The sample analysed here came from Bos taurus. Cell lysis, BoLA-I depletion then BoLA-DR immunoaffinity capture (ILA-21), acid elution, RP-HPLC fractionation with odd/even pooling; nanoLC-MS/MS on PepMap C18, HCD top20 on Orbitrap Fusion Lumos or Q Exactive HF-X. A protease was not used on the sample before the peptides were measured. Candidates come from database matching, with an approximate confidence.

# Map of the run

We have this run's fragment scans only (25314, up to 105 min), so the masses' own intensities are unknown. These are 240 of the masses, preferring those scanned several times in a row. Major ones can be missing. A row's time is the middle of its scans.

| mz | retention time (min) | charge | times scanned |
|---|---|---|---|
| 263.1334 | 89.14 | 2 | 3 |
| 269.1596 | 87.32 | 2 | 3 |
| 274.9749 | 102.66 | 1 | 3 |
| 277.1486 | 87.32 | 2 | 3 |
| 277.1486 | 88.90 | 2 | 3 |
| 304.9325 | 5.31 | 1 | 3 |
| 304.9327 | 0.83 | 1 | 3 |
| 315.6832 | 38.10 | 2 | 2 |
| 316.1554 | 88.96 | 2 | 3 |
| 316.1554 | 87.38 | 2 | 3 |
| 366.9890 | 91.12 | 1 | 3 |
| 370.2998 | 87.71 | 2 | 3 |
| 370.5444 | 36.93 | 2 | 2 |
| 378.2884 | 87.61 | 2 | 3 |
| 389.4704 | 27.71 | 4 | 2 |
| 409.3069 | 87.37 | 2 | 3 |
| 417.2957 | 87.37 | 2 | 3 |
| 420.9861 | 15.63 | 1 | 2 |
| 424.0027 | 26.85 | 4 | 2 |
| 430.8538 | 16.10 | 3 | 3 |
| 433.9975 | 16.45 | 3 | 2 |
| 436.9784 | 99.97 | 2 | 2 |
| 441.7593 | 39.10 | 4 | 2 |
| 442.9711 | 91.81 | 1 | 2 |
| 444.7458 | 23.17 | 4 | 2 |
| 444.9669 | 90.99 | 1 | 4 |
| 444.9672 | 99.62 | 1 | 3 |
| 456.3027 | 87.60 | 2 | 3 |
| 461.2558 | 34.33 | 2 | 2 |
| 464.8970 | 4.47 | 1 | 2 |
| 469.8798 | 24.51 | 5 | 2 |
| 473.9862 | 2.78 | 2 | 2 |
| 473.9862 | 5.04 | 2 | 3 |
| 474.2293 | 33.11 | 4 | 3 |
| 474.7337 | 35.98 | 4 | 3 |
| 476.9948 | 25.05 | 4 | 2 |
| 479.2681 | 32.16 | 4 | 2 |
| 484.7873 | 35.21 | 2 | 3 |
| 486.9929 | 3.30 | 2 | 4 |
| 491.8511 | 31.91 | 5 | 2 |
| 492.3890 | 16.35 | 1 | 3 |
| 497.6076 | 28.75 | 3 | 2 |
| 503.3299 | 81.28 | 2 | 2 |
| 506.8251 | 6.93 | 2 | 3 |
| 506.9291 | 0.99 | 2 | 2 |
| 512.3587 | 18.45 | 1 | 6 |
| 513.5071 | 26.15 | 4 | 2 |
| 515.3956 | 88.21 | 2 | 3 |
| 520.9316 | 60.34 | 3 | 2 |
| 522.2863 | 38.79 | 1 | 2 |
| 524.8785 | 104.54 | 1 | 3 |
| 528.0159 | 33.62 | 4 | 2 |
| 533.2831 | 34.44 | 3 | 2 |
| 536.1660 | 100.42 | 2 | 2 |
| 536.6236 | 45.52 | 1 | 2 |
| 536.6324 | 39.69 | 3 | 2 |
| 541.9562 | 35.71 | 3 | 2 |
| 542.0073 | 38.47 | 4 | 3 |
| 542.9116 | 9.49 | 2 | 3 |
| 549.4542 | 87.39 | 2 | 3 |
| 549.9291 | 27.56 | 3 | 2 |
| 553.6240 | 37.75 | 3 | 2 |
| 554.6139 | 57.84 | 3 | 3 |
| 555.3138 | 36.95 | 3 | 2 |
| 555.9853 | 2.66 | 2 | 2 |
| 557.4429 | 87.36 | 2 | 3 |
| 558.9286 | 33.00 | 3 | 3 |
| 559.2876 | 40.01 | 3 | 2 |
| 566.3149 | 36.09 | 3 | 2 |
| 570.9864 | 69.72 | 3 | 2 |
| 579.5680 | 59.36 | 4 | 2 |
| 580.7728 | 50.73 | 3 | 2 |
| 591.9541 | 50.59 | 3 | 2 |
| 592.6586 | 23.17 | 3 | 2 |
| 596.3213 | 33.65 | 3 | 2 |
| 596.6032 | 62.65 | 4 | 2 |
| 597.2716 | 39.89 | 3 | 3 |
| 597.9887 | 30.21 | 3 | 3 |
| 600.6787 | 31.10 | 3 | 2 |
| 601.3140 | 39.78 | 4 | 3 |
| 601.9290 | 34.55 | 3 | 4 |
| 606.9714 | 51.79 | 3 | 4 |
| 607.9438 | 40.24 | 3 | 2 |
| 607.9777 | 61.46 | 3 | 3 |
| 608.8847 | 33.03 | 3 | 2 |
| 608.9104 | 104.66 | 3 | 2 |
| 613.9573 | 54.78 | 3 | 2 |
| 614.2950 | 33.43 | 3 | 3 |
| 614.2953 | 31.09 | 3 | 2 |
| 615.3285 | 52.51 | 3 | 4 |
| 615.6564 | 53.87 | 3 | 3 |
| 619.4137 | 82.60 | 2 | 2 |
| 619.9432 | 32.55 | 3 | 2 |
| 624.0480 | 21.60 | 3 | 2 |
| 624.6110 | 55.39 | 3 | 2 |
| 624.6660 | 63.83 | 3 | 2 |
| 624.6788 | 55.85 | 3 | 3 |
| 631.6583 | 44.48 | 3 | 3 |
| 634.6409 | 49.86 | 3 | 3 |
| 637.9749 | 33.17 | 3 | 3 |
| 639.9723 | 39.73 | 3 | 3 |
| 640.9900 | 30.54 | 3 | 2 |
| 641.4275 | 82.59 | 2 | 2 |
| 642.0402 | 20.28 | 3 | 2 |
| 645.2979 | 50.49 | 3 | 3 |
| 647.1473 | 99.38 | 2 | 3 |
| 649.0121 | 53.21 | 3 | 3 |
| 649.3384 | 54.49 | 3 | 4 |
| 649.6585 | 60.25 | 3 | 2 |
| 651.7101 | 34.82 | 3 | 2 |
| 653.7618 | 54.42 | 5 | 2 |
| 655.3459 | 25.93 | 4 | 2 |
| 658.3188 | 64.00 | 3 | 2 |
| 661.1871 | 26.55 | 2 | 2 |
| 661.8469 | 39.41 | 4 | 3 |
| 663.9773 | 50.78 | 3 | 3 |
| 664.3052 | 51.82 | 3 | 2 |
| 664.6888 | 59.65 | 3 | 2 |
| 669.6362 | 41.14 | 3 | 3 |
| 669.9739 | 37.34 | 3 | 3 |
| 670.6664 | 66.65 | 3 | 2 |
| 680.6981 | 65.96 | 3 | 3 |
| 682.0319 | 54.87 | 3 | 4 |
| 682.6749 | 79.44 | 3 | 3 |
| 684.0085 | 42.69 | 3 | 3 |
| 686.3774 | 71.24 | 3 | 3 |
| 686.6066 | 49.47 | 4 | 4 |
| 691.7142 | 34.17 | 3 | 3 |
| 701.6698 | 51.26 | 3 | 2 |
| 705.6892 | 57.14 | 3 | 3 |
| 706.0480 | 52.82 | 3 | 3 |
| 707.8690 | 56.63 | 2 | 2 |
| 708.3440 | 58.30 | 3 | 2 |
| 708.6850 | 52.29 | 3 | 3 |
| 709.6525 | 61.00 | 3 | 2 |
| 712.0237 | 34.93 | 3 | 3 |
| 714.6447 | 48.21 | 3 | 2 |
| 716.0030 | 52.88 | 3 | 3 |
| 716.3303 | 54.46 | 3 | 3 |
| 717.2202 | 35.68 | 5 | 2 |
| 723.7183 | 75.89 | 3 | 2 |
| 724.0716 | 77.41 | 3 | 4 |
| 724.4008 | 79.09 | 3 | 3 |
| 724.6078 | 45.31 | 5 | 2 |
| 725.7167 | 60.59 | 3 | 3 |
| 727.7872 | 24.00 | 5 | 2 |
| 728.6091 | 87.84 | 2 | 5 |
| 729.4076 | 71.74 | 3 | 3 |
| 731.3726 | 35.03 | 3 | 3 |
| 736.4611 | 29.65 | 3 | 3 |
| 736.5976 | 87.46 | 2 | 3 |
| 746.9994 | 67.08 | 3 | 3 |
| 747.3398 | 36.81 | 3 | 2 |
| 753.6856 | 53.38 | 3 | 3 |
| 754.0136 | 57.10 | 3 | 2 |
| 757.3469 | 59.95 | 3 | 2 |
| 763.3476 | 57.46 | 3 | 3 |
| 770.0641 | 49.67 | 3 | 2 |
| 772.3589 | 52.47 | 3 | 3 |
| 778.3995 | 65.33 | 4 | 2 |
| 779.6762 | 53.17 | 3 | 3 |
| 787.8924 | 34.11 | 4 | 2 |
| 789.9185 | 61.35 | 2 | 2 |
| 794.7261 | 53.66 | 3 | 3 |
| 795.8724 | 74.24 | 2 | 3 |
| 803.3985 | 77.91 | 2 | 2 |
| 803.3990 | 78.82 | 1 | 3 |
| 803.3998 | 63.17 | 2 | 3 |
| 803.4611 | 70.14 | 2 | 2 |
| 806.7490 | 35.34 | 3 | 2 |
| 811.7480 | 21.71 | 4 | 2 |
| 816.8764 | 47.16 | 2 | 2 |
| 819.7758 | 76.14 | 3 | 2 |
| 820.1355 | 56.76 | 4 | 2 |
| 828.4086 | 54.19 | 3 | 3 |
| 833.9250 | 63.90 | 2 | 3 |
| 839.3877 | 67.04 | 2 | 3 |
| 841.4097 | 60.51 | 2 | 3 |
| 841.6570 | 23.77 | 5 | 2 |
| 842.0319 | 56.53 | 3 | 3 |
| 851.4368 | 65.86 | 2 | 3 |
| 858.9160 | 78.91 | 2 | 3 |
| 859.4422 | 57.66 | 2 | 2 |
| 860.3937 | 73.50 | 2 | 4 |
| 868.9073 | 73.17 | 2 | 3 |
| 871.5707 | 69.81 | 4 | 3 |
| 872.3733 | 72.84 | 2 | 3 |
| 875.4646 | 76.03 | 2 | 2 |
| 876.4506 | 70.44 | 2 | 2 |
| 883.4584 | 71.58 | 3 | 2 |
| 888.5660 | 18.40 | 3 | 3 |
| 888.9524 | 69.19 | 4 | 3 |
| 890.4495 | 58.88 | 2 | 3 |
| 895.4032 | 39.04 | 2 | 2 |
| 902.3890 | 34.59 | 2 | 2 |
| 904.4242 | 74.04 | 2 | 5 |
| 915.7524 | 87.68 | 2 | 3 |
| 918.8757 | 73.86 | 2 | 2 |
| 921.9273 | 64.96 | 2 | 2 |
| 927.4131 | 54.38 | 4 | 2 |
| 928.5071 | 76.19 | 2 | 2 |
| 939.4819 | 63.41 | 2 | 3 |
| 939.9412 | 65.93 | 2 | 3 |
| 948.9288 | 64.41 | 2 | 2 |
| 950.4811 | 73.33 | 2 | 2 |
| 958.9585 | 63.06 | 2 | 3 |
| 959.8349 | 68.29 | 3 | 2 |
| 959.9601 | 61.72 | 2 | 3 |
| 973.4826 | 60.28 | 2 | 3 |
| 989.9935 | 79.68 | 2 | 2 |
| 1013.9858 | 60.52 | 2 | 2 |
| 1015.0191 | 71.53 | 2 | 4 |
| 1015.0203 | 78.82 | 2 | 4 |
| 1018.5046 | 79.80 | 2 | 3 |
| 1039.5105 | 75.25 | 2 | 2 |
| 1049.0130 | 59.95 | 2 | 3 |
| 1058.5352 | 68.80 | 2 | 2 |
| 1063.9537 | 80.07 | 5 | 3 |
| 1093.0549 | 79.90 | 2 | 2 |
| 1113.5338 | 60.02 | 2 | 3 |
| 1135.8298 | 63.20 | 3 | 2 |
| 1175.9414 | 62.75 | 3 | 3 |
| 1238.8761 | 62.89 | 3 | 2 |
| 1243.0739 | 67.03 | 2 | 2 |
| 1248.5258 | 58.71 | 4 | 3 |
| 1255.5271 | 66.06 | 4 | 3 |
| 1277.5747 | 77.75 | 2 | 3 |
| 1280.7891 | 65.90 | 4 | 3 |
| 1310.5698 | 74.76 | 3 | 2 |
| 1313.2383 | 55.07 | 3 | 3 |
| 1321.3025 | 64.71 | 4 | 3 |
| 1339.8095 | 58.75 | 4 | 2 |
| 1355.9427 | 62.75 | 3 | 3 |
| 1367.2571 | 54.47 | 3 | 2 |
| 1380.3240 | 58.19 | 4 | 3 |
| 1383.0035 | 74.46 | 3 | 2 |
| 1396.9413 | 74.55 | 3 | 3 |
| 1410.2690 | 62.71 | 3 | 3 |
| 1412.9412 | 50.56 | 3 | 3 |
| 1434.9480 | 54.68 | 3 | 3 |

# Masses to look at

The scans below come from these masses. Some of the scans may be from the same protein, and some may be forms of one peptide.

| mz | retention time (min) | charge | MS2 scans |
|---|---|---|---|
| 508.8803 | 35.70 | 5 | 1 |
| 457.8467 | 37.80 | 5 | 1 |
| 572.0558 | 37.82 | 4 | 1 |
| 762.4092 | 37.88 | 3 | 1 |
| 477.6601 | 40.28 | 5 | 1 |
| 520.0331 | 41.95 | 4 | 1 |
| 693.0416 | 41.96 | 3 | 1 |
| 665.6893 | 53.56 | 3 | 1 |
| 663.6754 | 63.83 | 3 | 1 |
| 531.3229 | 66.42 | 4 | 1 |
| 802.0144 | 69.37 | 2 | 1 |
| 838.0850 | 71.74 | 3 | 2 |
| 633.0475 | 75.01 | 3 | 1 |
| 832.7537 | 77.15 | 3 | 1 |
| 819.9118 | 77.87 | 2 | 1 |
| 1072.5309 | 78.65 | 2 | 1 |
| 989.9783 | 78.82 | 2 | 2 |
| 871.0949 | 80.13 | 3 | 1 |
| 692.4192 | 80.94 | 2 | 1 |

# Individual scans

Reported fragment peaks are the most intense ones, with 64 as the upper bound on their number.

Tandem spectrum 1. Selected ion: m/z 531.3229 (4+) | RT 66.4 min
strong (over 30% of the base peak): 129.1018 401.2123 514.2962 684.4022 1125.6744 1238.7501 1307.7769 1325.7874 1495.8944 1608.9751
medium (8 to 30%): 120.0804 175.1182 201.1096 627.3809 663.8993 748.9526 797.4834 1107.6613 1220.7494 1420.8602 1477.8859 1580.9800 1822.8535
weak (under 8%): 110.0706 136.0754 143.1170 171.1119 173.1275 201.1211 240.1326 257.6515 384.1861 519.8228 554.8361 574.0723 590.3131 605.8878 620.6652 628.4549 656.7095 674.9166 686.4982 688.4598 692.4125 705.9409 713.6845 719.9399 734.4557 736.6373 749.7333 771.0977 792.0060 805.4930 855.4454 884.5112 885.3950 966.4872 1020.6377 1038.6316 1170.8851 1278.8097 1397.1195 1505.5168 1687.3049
Marked peaks:
- 175.12: y_1 +R
- 401.21: y_3 +PE
- 201.11: y_3^2+
- 514.30: y_4 +L
- 257.65: y_4^2+
- 627.38: y_5 +L
- 684.40: y_6 +G
- 797.48: y_7 +L
- 884.51: y_8 +S
- 1038.63: b_9
- 519.82: b_9^2+
- 1125.67: b_10 +S
- 1238.75: b_11 +L
- 1325.79: b_12 +S
- 719.94: b_13^2+ +L
- 1495.89: b_14 +G
- 1608.98: b_15 +L
- 384.19: y_3-NH3
- 1020.64: b_9-H2O
- 1107.66: b_10-H2O
- 1220.75: b_11-H2O
- 1307.78: b_12-H2O
- 1420.86: b_13-H2O
- 1477.89: b_14-H2O
- 1580.98: a_15
- 143.12: int(LG-CO)
- 171.11: int(LG)
- 173.13: int(SL-CO)
- 201.12: int(SL)
- 120.08: imm F
Candidate peptides:
1. KPIRLPVFSSLSLGLLPER [very strong]
From: Family with sequence similarity 171 member A1 (FAM171A1, F1MJA5)

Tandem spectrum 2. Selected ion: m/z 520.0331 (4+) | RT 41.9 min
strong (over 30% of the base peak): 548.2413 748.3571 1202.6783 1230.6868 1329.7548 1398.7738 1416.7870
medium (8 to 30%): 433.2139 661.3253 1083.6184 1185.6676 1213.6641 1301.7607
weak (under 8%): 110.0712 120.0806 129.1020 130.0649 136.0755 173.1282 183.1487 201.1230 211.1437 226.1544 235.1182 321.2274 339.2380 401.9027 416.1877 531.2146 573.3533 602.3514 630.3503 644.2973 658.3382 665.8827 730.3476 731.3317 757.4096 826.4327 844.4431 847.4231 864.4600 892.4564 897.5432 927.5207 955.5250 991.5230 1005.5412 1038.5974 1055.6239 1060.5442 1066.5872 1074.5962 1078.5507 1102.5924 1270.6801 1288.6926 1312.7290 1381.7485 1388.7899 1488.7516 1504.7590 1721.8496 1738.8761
Marked peaks:
- 433.21: y_4
- 548.24: y_5 +D
- 661.33: y_6 +L
- 748.36: y_7 +S
- 847.42: y_8 +V
- 1504.76: y_13
- 1738.88: y_15 +PH
- 226.15: b_2 +KP
- 339.24: b_3 +L
- 573.35: b_5 +PH
- 897.54: b_8 +PRA
- 1083.62: b_9 +W
- 1230.69: b_10 +F
- 1329.75: b_11 +V
- 1416.79: b_12 +S
- 416.19: y_4-NH3
- 531.21: y_5-NH3
- 644.30: y_6-NH3
- 730.35: y_7-H2O
- 731.33: y_7-NH3
- 1721.85: y_15-NH3
- 321.23: b_3-H2O
- 1066.59: b_9-NH3
- 1213.66: b_10-NH3
- 1312.73: b_11-NH3
- 1398.77: b_12-H2O
- 1055.62: a_9
- 1301.76: a_11
- 1388.79: a_12
- 173.13: int(SL-CO)
- 183.15: int(PL-CO)
- 201.12: int(SL)
- 211.14: int(PL)
- 235.12: int(PH)
- 757.41: int(PRAWFV)
- 110.07: imm H
- 120.08: imm F
Candidate peptides:
1. KPLPHPRAWFVSLDGRSN [very strong]
From: Family with sequence similarity 171 member A1 (FAM171A1, F1MJA5)

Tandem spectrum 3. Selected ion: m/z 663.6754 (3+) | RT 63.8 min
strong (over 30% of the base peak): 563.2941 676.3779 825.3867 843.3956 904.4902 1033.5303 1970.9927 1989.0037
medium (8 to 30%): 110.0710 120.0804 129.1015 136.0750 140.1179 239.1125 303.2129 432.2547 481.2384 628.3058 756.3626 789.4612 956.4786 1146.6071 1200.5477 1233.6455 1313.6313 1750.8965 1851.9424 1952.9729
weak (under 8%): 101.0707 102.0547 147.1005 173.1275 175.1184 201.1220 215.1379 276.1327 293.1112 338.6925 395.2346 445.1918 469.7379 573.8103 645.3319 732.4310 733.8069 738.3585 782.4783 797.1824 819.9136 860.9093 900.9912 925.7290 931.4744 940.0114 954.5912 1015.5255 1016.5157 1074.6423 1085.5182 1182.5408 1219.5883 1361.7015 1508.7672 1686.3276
Marked peaks:
- 175.12: y_1 +R
- 303.21: y_2 +K
- 432.25: y_3 +E
- 563.29: y_4 +M
- 676.38: y_5 +I
- 338.69: y_5^2+
- 789.46: y_6 +L
- 395.23: y_6^2+
- 904.49: y_7 +D
- 1033.53: y_8 +E
- 1146.61: y_9 +L
- 573.81: y_9^2+
- 1233.65: y_10 +S
- 1361.70: y_11 +Q
- 1508.77: y_12 +F
- 1750.90: y_14 +LE
- 1851.94: y_15 +T
- 239.11: b_2 +HT
- 481.24: b_4 +LE
- 628.31: b_5 +F
- 756.36: b_6 +Q
- 843.40: b_7 +S
- 956.48: b_8 +L
- 1085.52: b_9 +E
- 1200.55: b_10 +D
- 1313.63: b_11 +L
- 1015.53: y_8-H2O
- 738.36: b_6-H2O
- 825.39: b_7-H2O
- 469.74: b_8-H2O^2+
- 1182.54: b_10-H2O
- 1989.00: precursor
- 173.13: int(SL-CO)
- 201.12: int(SL)
- 215.14: int(TL)
- 276.13: int(FQ)
- 445.19: int(SLED)
- 101.07: imm Q
- 102.05: imm E
- 110.07: imm H
- 120.08: imm F
Candidate peptides:
1. HTLEFQSLEDLIMEKR [very strong]
From: LRAT domain containing 2 (LRATD2, F6R1D7)

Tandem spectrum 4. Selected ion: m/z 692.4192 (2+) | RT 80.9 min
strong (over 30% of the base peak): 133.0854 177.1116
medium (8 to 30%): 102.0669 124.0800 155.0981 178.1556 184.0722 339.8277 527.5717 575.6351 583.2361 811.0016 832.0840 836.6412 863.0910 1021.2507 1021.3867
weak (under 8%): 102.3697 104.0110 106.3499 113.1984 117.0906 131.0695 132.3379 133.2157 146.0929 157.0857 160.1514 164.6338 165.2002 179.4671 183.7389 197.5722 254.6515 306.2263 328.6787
Marked peaks: nothing assigned
Candidate peptides: unidentified

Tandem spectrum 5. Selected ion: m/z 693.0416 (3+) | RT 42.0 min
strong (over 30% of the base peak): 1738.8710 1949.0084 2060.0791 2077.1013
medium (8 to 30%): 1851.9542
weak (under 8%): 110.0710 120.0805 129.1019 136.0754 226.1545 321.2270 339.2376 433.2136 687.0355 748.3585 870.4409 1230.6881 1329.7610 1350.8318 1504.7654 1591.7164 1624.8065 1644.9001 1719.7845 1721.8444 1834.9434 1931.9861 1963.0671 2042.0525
Same neutral mass as scan 2, in a different charge state and at about the same time. Recurring here: that scan's b_2, b_3, b_10, b_11, y_4, y_7, y_13 and y_15.
Marked peaks:
- 433.21: y_4
- 748.36: y_7 +SLD
- 1504.77: y_13
- 1738.87: y_15 +PH
- 1851.95: y_16 +L
- 1949.01: y_17 +P
- 226.15: b_2 +KP
- 339.24: b_3 +L
- 1230.69: b_10
- 1329.76: b_11 +V
- 1644.90: b_14 +SLD
- 1624.81: y_14-NH3
- 1721.84: y_15-NH3
- 1834.94: y_16-NH3
- 1931.99: y_17-NH3
- 321.23: b_3-H2O
- 687.04: precursor-H2O^3+
- 2077.10: precursor
- 110.07: imm H
- 120.08: imm F
Candidate peptides:
1. KPLPHPRAWFVSLDGRSN [strong]
From: Family with sequence similarity 171 member A1 (FAM171A1, F1MJA5)

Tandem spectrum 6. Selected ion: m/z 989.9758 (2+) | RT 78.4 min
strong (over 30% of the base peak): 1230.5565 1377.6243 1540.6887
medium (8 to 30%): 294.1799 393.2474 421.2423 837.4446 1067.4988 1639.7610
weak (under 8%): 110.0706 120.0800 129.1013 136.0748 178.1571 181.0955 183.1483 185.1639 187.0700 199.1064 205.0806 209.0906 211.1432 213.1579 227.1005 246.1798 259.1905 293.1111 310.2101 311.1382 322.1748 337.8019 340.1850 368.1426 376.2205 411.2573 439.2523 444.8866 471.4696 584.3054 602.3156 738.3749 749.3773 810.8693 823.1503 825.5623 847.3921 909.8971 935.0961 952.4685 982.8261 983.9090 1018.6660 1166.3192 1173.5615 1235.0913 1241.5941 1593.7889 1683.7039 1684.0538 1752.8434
Marked peaks:
- 205.08: y_2 +EG
- 368.14: y_3 +Y
- 738.37: y_6 +RTL
- 837.44: y_7 +V
- 952.47: y_8 +D
- 1067.50: y_9 +D
- 1230.56: y_10 +Y
- 1377.62: y_11 +F
- 1540.69: y_12 +Y
- 1639.76: y_13 +V
- 1752.84: y_14 +L
- 227.10: b_2 +EP
- 340.19: b_3 +L
- 439.25: b_4 +V
- 602.32: b_5 +Y
- 749.38: b_6 +F
- 187.07: y_2-H2O
- 209.09: b_2-H2O
- 322.17: b_3-H2O
- 421.24: b_4-H2O
- 584.31: b_5-H2O
- 1593.79: b_13-H2O
- 199.11: a_2
- 411.26: a_4
- 183.15: int(PL-CO)
- 185.16: int(LV-CO)
- 211.14: int(PL)
- 213.16: int(LV)
- 293.11: int(YE)
- 310.21: int(PLV)
- 311.14: int(YF)
- 376.22: int(LVY)
- 120.08: imm F
- 136.07: imm Y
Candidate peptides:
1. EPLVYFYDDVRTLYEG [very strong]
From: Long-chain-fatty-acid--CoA ligase (ACSL1, A0AAA9TPD6)

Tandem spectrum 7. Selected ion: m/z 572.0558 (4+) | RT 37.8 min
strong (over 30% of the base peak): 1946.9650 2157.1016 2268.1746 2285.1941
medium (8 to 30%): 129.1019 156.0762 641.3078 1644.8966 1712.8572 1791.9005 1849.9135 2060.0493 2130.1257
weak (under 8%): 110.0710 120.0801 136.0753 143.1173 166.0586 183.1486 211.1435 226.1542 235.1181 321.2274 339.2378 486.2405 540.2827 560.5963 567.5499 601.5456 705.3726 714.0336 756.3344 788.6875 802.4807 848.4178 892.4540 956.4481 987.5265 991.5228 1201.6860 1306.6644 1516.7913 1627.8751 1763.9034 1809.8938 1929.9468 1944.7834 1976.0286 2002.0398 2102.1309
Compared with scan 2, the neutral mass is about 208.09 Da heavier. Recurring here: that scan's b_2 and b_3. Shifted by that mass: scan 2's y_4 to 641.31 (y_6 here), y_5 to 756.33 (y_7 here), y_7 to 956.45 (y_9 here), y_13 to 1712.86 (y_15 here), y_15 to 1946.97 (y_17 here).
Marked peaks:
- 156.08: y_1 +H
- 641.31: y_6
- 756.33: y_7 +D
- 956.45: y_9 +SL
- 1712.86: y_15
- 1849.91: y_16 +H
- 1946.97: y_17 +P
- 2060.05: y_18 +L
- 2157.10: y_19 +P
- 226.15: b_2 +KP
- 339.24: b_3 +L
- 1644.90: b_14
- 2130.13: b_19
- 848.42: y_15-NH3^2+
- 1929.95: y_17-NH3
- 321.23: b_3-H2O
- 1627.88: b_14-NH3
- 2102.13: a_19
- 567.55: precursor-H2O^4+
- 2285.19: precursor
- 183.15: int(PL-CO)
- 211.14: int(PL)
- 235.12: int(PH)
- 110.07: imm H
- 120.08: imm F
Candidate peptides:
1. KPLPHPRAWFVSLDGRSNAH [strong]
From: Family with sequence similarity 171 member A1 (FAM171A1, F1MJA5)

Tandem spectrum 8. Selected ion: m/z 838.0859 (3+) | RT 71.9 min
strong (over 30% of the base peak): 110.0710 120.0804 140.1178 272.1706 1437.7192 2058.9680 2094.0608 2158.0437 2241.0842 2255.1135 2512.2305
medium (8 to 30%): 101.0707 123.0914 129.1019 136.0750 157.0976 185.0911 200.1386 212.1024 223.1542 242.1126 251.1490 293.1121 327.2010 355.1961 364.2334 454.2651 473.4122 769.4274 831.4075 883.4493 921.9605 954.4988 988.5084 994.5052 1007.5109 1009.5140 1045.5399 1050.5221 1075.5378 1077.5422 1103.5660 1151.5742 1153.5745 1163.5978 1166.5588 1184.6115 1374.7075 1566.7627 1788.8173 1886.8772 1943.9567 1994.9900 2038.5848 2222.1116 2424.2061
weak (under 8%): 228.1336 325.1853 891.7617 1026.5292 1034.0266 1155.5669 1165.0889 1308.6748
Marked peaks:
- 272.17: y_2 +PR
- 1437.72: y_12
- 1566.76: y_13 +E
- 1943.96: y_16 +YTL
- 2058.97: y_17 +D
- 2158.04: y_18 +V
- 185.09: b_2 +SP
- 242.11: b_3 +G
- 355.20: b_4 +L
- 454.27: b_5 +V
- 1075.54: b_10
- 2241.08: b_20
- 831.41: y_14-H2O^2+
- 1994.99: y_17-CH4SO
- 1155.57: y_20-H2O^2+
- 157.10: a_2
- 327.20: a_4
- 2512.23: precursor
- 223.15: int(LH-CO)
- 251.15: int(LH)
- 101.07: imm Q
- 110.07: imm H
- 136.08: imm Y
Candidate peptides:
1. SPGLVDYTLEPLHM[Oxidation]LVESQDPR [strong]
From: Perforin-1 (PRF1, F1MJT4)

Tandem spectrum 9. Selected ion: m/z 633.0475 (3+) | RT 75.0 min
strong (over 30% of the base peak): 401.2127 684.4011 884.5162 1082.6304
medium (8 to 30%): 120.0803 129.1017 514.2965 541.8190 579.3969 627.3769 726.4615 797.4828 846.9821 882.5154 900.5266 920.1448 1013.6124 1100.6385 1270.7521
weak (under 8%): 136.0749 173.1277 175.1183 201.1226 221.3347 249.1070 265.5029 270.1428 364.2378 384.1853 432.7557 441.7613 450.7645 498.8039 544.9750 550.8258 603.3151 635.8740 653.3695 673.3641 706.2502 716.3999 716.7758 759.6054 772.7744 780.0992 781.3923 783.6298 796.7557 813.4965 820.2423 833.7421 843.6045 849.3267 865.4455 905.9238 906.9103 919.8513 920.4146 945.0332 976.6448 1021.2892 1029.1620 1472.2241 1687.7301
Compared with scan 1, this peptide measures about 225.14 Da lighter. Recurring here: that scan's y_1, y_3, y_4, y_5, y_6, y_7 and y_8. Moved by the same mass: scan 1's b_9 to 813.50 (b_7 here), b_10 to 900.53 (b_8 here), b_11 to 1013.61 (b_9 here), b_12 to 1100.64 (b_10 here), b_14 to 1270.75 (b_12 here).
Marked peaks:
- 175.12: y_1 +R
- 401.21: y_3 +PE
- 514.30: y_4 +L
- 627.38: y_5 +L
- 684.40: y_6 +G
- 797.48: y_7 +L
- 884.52: y_8 +S
- 579.40: b_5
- 726.46: b_6 +F
- 813.50: b_7 +S
- 900.53: b_8 +S
- 450.76: b_8^2+
- 1013.61: b_9 +L
- 1100.64: b_10 +S
- 550.83: b_10^2+
- 1270.75: b_12 +LG
- 635.87: b_12^2+
- 384.19: y_3-NH3
- 882.52: b_8-H2O
- 441.76: b_8-H2O^2+
- 1082.63: b_10-H2O
- 541.82: b_10-H2O^2+
- 173.13: int(SL-CO)
- 201.12: int(SL)
- 120.08: imm F
Candidate peptides:
1. IRLPVFSSLSLGLLPER [very strong]
From: Family with sequence similarity 171 member A1 (FAM171A1, F1MJA5)

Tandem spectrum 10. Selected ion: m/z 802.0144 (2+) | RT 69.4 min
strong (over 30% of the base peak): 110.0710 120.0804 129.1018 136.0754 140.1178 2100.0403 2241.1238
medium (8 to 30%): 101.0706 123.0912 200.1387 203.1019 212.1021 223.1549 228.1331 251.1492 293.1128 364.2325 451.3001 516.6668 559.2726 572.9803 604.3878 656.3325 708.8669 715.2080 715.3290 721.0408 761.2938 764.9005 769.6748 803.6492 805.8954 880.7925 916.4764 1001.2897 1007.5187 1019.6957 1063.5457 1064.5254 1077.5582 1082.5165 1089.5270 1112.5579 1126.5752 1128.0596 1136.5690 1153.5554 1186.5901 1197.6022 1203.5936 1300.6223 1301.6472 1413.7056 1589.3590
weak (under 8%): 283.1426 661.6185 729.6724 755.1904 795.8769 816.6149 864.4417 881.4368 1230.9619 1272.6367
Marked peaks: nothing assigned
Candidate peptides: none found

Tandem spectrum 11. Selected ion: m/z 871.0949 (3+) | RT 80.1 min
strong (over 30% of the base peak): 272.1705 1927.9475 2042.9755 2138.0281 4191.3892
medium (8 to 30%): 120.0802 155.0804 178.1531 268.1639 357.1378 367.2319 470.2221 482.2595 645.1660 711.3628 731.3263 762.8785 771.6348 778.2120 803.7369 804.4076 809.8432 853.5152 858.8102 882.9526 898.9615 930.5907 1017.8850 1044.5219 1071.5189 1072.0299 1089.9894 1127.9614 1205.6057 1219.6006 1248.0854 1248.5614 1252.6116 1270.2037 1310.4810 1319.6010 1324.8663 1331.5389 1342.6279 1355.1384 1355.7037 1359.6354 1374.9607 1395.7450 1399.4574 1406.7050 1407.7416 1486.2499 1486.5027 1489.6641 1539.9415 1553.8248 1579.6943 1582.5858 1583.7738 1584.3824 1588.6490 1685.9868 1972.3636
Marked peaks:
- 272.17: y_2 +PR
- 731.33: y_6
- 711.36: y_12^2+
- 882.95: y_15^2+ +TLE
- 1927.95: y_16 +Y
- 2042.98: y_17 +D
- 1071.52: y_18^2+ +V
- 803.74: y_21^3+ +PGL
- 357.14: b_4
- 470.22: b_5 +L
- 268.16: int(PGL)
- 367.23: int(PGLV)
- 482.26: int(PGLVD)
- 1072.03: y_18^2+ 13C
Candidate peptides:
1. DSPGLVDYTLEPLHMLVESQDPR [strong]
From: Perforin-1 (PRF1, F1MJT4)

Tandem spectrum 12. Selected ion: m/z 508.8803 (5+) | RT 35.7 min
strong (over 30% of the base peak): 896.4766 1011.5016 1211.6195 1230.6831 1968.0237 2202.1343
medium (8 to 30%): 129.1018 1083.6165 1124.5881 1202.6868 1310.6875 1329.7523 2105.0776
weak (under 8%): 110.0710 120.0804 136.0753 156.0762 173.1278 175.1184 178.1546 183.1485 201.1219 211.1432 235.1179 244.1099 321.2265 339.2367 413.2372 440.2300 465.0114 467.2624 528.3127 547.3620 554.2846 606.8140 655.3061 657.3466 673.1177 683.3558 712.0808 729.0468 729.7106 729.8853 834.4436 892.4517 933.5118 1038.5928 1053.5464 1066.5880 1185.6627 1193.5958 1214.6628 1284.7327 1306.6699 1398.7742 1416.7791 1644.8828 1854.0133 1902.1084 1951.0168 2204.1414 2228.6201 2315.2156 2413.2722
Against scan 7, this peptide measures about 255.17 Da heavier. The peaks in common include that scan's b_3 and b_14. Moved by the same mass: that scan's y_6 to 896.48 (y_8 here), y_7 to 1011.50 (y_9 here), y_9 to 1211.62 (y_11 here), y_15 to 1968.02 (y_17 here), y_16 to 2105.08 (y_18 here).
Marked peaks:
- 175.12: y_1 +R
- 683.36: y_6
- 896.48: y_8 +GR
- 1011.50: y_9 +D
- 1124.59: y_10 +L
- 1211.62: y_11 +S
- 1310.69: y_12 +V
- 1968.02: y_17
- 2105.08: y_18 +H
- 2202.13: y_19 +P
- 2315.22: y_20 +L
- 339.24: b_3 +KPL
- 1083.62: b_9
- 1230.68: b_10 +F
- 1329.75: b_11 +V
- 1416.78: b_12 +S
- 1644.88: b_14 +LD
- 440.23: y_8-NH3^2+
- 554.28: y_10-NH3^2+
- 321.23: b_3-H2O
- 1066.59: b_9-NH3
- 1398.77: b_12-H2O
- 1202.69: a_10
- 173.13: int(SL-CO)
- 183.15: int(PL-CO)
- 201.12: int(SL)
- 211.14: int(PL)
- 235.12: int(PH)
- 110.07: imm H
- 120.08: imm F
Candidate peptides:
1. KPLPHPRAWFVSLDGRSNAHVR [very strong]
From: Family with sequence similarity 171 member A1 (FAM171A1, F1MJA5)

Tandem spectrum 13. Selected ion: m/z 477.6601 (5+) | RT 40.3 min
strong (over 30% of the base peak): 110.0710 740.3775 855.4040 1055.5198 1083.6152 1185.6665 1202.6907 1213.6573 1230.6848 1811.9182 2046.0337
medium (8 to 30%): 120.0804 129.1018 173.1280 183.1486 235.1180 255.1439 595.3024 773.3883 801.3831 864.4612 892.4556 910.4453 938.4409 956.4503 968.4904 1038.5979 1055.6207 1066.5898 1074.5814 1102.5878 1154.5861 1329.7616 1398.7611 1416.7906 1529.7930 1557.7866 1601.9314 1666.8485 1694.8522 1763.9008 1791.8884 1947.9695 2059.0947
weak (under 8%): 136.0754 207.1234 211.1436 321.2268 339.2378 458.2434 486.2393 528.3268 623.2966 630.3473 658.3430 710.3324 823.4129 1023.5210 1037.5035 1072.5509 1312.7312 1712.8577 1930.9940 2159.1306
Relative to scan 7, the neutral mass is about 99.07 Da heavier. Shared peaks include scan 7's b_3. Moved by the same mass: scan 7's y_1 to 255.14 (y_2 here), y_6 to 740.38 (y_7 here), y_7 to 855.40 (y_8 here), y_9 to 1055.52 (y_10 here), y_15 to 1811.92 (y_16 here).
Marked peaks:
- 255.14: y_2 +HV
- 740.38: y_7
- 855.40: y_8 +D
- 968.49: y_9 +L
- 1055.52: y_10 +S
- 1154.59: y_11 +V
- 1811.92: y_16
- 2046.03: y_18 +PH
- 1023.52: y_18^2+
- 2159.13: y_19 +L
- 339.24: b_3 +KPL
- 1083.62: b_9
- 1230.68: b_10 +F
- 1329.76: b_11 +V
- 1416.79: b_12 +S
- 2059.09: b_18
- 1037.50: y_10-H2O
- 321.23: b_3-H2O
- 1066.59: b_9-NH3
- 1213.66: b_10-NH3
- 1312.73: b_11-NH3
- 1055.62: a_9
- 1202.69: a_10
- 183.15: int(PL-CO)
- 207.12: int(PH-CO)
- 211.14: int(PL)
- 235.12: int(PH)
- 658.34: int(PRAWF)
- 110.07: imm H
- 120.08: imm F
Candidate peptides:
1. KPLPHPRAWFVSLDGRSNAHV [very strong]
From: Family with sequence similarity 171 member A1 (FAM171A1, F1MJA5)

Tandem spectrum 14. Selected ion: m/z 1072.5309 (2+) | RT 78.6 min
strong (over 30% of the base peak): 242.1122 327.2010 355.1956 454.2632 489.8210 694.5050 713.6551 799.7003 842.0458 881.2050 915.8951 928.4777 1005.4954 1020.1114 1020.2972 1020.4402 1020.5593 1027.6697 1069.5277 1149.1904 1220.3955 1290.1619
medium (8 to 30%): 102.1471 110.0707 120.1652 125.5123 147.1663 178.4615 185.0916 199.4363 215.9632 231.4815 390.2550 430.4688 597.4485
Against scan 8, the neutral mass is about 368.19 Da lighter. Recurring here: that scan's b_2, b_3, b_4 and b_5. Shifted by that mass: scan 8's y_12 to 1069.53 (y_9 here).
Marked peaks:
- 1069.53: y_9
- 185.09: b_2 +SP
- 242.11: b_3 +G
- 355.20: b_4 +L
- 454.26: b_5 +V
- 928.48: b_9-H2O
- 327.20: a_4
- 110.07: imm H
Candidate peptides:
1. SPGLVDYTLEPLHM[Oxidation]LVESQ [moderate]
From: Perforin-1 (PRF1, F1MJT4), if the peptide is right

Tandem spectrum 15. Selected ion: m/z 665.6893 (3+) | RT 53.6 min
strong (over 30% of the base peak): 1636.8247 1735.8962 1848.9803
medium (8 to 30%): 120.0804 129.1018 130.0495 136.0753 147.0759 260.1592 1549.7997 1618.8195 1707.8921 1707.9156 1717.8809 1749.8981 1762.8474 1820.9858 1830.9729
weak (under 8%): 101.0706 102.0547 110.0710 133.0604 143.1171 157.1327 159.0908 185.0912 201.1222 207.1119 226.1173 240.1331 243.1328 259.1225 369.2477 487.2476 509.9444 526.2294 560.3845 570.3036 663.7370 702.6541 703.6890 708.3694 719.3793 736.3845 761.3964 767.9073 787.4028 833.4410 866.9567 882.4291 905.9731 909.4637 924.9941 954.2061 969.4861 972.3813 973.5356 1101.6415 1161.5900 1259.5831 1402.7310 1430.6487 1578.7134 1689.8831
Marked peaks:
- 147.08: y_1 +Q
- 260.16: y_2 +L
- 905.97: y_15^2+
- 973.54: b_8
- 1101.64: b_9 +K
- 1402.73: b_12 +DGE
- 1549.80: b_13 +F
- 1636.82: b_14 +S
- 1735.90: b_15 +V
- 1848.98: b_16 +L
- 924.99: b_16^2+
- 130.05: y_1-NH3
- 243.13: y_2-NH3
- 1618.82: b_14-H2O
- 1717.88: b_15-H2O
- 1830.97: b_16-H2O
- 157.13: a_2
- 1707.89: a_15
- 1820.99: a_16
- 101.07: imm Q
- 102.05: imm E
- 120.08: imm F
Candidate peptides:
1. ALDKFLREKDGEFSVLQ [very strong]
From: receptor protein-tyrosine kinase (EPHA2, A0A3Q1LPW3)

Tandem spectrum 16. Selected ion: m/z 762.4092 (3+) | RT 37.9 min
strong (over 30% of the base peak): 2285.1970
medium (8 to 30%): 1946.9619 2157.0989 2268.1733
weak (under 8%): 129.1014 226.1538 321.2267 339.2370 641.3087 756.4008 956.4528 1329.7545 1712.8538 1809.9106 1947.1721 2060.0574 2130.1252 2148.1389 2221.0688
Same neutral mass as scan 7, in a different charge state and at about the same time. Shared peaks include that scan's b_3, b_19, y_6, y_9, y_15, y_17, y_18 and y_19.
Marked peaks:
- 641.31: y_6
- 956.45: y_9 +SLD
- 1712.85: y_15
- 1946.96: y_17 +PH
- 2060.06: y_18 +L
- 2157.10: y_19 +P
- 226.15: b_2 +KP
- 339.24: b_3 +L
- 1329.75: b_11
- 2130.13: b_19
- 321.23: b_3-H2O
- 756.40: precursor-H2O^3+
- 2285.20: precursor
Candidate peptides:
1. KPLPHPRAWFVSLDGRSNAH [strong]
From: Family with sequence similarity 171 member A1 (FAM171A1, F1MJA5)

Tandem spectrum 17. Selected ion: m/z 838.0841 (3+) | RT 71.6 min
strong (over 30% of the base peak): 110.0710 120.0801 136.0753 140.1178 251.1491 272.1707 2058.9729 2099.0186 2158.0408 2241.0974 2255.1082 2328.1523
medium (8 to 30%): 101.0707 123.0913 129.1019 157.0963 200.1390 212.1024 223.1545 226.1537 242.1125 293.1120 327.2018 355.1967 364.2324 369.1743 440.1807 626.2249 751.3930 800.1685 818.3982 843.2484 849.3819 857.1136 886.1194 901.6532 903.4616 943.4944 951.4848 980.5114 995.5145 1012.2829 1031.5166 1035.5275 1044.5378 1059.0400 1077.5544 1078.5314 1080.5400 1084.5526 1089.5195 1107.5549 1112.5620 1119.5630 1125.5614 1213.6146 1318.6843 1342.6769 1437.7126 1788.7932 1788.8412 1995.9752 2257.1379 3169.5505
The same precursor as scan 8 and at about the same time. Recurring here: that scan's b_3, b_4, y_2, y_12, y_17 and y_18.
Marked peaks:
- 272.17: y_2 +PR
- 1437.71: y_12
- 2058.97: y_17
- 2158.04: y_18 +V
- 2328.15: y_20 +GL
- 242.11: b_3 +SPG
- 355.20: b_4 +L
- 157.10: a_2
- 327.20: a_4
- 101.07: imm Q
- 110.07: imm H
- 136.08: imm Y
Candidate peptides:
1. SPGLVDYTLEPLHM[Oxidation]LVESQDPR [strong]
From: Perforin-1 (PRF1, F1MJT4)

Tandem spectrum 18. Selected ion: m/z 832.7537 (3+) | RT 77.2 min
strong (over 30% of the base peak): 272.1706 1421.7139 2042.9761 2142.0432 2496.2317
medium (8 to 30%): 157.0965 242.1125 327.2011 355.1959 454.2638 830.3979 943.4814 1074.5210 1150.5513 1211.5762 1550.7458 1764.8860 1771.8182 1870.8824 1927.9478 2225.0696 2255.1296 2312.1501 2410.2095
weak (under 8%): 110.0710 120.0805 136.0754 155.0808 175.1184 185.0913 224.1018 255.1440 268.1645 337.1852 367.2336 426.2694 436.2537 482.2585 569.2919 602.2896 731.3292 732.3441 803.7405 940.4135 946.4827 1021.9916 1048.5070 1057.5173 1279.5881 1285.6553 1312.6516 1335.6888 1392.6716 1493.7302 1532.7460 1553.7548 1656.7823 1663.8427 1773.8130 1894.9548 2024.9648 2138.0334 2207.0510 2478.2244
Compared with scan 17, this peptide measures about 15.99 Da lighter. Recurring here: that scan's b_3, b_4 and y_2. Shifted by that mass: scan 17's y_12 to 1421.71, y_17 to 2042.98, y_18 to 2142.04, y_20 to 2312.15.
Marked peaks:
- 175.12: y_1 +R
- 272.17: y_2 +P
- 602.29: y_5 +SQD
- 731.33: y_6 +E
- 830.40: y_7 +V
- 943.48: y_8 +L
- 1074.52: y_9 +M
- 1211.58: y_10 +H
- 1421.71: y_12 +PL
- 1550.75: y_13 +E
- 1663.84: y_14 +L
- 1764.89: y_15 +T
- 1927.95: y_16 +Y
- 2042.98: y_17 +D
- 1021.99: y_17^2+
- 2142.04: y_18 +V
- 2255.13: y_19 +L
- 2312.15: y_20 +G
- 803.74: y_21^3+ +P
- 185.09: b_2 +SP
- 242.11: b_3 +G
- 355.20: b_4 +L
- 454.26: b_5 +V
- 569.29: b_6 +D
- 946.48: b_9 +YTL
- 1285.66: b_12 +EPL
- 1553.75: b_14 +HM
- 1894.95: b_17 +LVE
- 2225.07: b_20 +SQD
- 255.14: y_2-NH3
- 1532.75: y_13-H2O
- 2024.96: y_17-H2O
- 224.10: b_3-H2O
- 337.19: b_4-H2O
- 436.25: b_5-H2O
- 1057.52: b_10-H2O
- 2207.05: b_20-H2O
- 157.10: a_2
- 327.20: a_4
- 426.27: a_5
- 2496.23: precursor
- 155.08: int(PG)
- 268.16: int(PGL)
- 367.23: int(PGLV)
- 482.26: int(PGLVD)
- 110.07: imm H
- 136.08: imm Y
Candidate peptides:
1. SPGLVDYTLEPLHMLVESQDPR [very strong]
From: Perforin-1 (PRF1, F1MJT4)

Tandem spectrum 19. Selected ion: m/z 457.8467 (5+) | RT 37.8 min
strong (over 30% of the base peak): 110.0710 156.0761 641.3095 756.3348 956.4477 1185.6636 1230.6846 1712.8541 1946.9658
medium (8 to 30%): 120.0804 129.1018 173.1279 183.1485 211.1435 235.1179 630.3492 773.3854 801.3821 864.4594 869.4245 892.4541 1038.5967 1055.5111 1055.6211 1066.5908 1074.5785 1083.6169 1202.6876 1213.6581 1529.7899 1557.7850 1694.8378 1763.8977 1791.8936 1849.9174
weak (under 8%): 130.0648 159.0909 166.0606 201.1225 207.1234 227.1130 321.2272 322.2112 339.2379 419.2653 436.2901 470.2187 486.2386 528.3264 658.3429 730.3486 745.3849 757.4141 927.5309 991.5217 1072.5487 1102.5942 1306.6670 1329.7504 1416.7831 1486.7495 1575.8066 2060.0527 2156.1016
Same neutral mass as scan 7, at another charge and at about the same time. Recurring here: scan 7's y_1, y_6, y_7, y_9, y_15, y_16, y_17 and y_18.
Marked peaks:
- 156.08: y_1 +H
- 227.11: y_2 +A
- 641.31: y_6
- 756.33: y_7 +D
- 869.42: y_8 +L
- 956.45: y_9 +S
- 1055.51: y_10 +V
- 730.35: y_13^2+ +AWF
- 1712.85: y_15 +PR
- 1849.92: y_16 +H
- 1946.97: y_17 +P
- 2060.05: y_18 +L
- 339.24: b_3 +KPL
- 436.29: b_4 +P
- 1083.62: b_9
- 1230.68: b_10 +F
- 1329.75: b_11 +V
- 1416.78: b_12 +S
- 470.22: y_9-NH3^2+
- 1694.84: y_15-H2O
- 321.23: b_3-H2O
- 322.21: b_3-NH3
- 419.27: b_4-NH3
- 1066.59: b_9-NH3
- 1213.66: b_10-NH3
- 1055.62: a_9
- 1202.69: a_10
- 173.13: int(SL-CO)
- 183.15: int(PL-CO)
- 201.12: int(SL)
- 207.12: int(PH-CO)
- 211.14: int(PL)
- 235.12: int(PH)
- 658.34: int(PRAWF)
- 745.38: int(PHPRAW)
- 757.41: int(PRAWFV)
- 110.07: imm H
- 120.08: imm F
- 159.09: imm W
Candidate peptides:
1. KPLPHPRAWFVSLDGRSNAH [very strong]
From: Family with sequence similarity 171 member A1 (FAM171A1, F1MJA5)

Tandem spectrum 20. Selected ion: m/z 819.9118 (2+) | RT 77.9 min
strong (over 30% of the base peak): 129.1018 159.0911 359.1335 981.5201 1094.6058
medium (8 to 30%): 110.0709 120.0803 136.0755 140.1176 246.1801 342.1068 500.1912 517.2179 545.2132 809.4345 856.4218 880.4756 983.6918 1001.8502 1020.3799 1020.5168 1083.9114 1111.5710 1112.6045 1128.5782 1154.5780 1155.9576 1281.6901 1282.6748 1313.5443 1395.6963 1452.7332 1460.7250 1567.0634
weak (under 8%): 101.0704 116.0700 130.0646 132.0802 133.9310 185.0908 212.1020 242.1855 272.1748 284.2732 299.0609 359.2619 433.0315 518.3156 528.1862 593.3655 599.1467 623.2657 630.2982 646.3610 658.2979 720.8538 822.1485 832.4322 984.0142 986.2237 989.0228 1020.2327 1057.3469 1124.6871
Marked peaks:
- 246.18: y_2 +KV
- 359.26: y_3 +L
- 593.37: y_5 +AY
- 809.43: y_7 +TD
- 880.48: y_8 +A
- 981.52: y_9 +T
- 1094.61: y_10 +I
- 1395.70: y_12 +DW
- 1452.73: y_13 +G
- 359.13: b_3 +WGD
- 545.21: b_4 +W
- 658.30: b_5 +I
- 517.22: a_4
- 630.30: a_5
- 242.19: int(LK)
- 136.08: imm Y
- 159.09: imm W
Candidate peptides:
1. WGDWITATDAYLKV [very strong]
From: Perforin-1 (PRF1, F1MJT4)

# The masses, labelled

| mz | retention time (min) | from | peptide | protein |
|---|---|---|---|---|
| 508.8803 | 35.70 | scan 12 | KPLPHPRAWFVSLDGRSNAHVR | FAM171A1 |
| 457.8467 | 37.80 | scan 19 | KPLPHPRAWFVSLDGRSNAH | FAM171A1 |
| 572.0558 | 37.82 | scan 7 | KPLPHPRAWFVSLDGRSNAH | FAM171A1 |
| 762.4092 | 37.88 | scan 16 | KPLPHPRAWFVSLDGRSNAH | FAM171A1 |
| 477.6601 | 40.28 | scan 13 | KPLPHPRAWFVSLDGRSNAHV | FAM171A1 |
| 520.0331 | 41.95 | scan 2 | KPLPHPRAWFVSLDGRSN | FAM171A1 |
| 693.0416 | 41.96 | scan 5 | KPLPHPRAWFVSLDGRSN | FAM171A1 |
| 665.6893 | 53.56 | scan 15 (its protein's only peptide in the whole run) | ALDKFLREKDGEFSVLQ | EPHA2 (rests on one peptide) |
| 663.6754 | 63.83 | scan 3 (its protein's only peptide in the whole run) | HTLEFQSLEDLIMEKR | LRATD2 (rests on one peptide) |
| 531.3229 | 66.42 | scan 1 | KPIRLPVFSSLSLGLLPER | FAM171A1 |
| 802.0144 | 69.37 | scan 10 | not assigned | - |
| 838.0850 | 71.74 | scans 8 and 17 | SPGLVDYTLEPLHM[Oxidation]LVESQDPR | PRF1 |
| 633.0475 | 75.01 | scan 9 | IRLPVFSSLSLGLLPER | FAM171A1 |
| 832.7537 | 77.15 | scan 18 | SPGLVDYTLEPLHMLVESQDPR | PRF1 |
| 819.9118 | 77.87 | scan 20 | WGDWITATDAYLKV | PRF1 |
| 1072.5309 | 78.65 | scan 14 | SPGLVDYTLEPLHM[Oxidation]LVESQ (uncertain) | PRF1, if the peptide is right |
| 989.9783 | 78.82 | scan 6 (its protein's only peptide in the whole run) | EPLVYFYDDVRTLYEG | ACSL1 (rests on one peptide) |
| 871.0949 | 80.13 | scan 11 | DSPGLVDYTLEPLHMLVESQDPR | PRF1 |
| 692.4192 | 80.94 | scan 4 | not assigned | - |

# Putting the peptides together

- Scans 1, 2, 5, 7, 9, 12, 13, 16 and 19: 6 peptides of Family with sequence similarity 171 member A1 (FAM171A1, F1MJA5). These scans cover residues 103-121 and 706-727 of its 897 residues.
- Scans 8, 11, 17, 18 and 20: 3 peptides of Perforin-1 (PRF1, F1MJT4). These scans cover residues 338-360 and 432-445 of its 559 residues. Scan 14 may belong here too.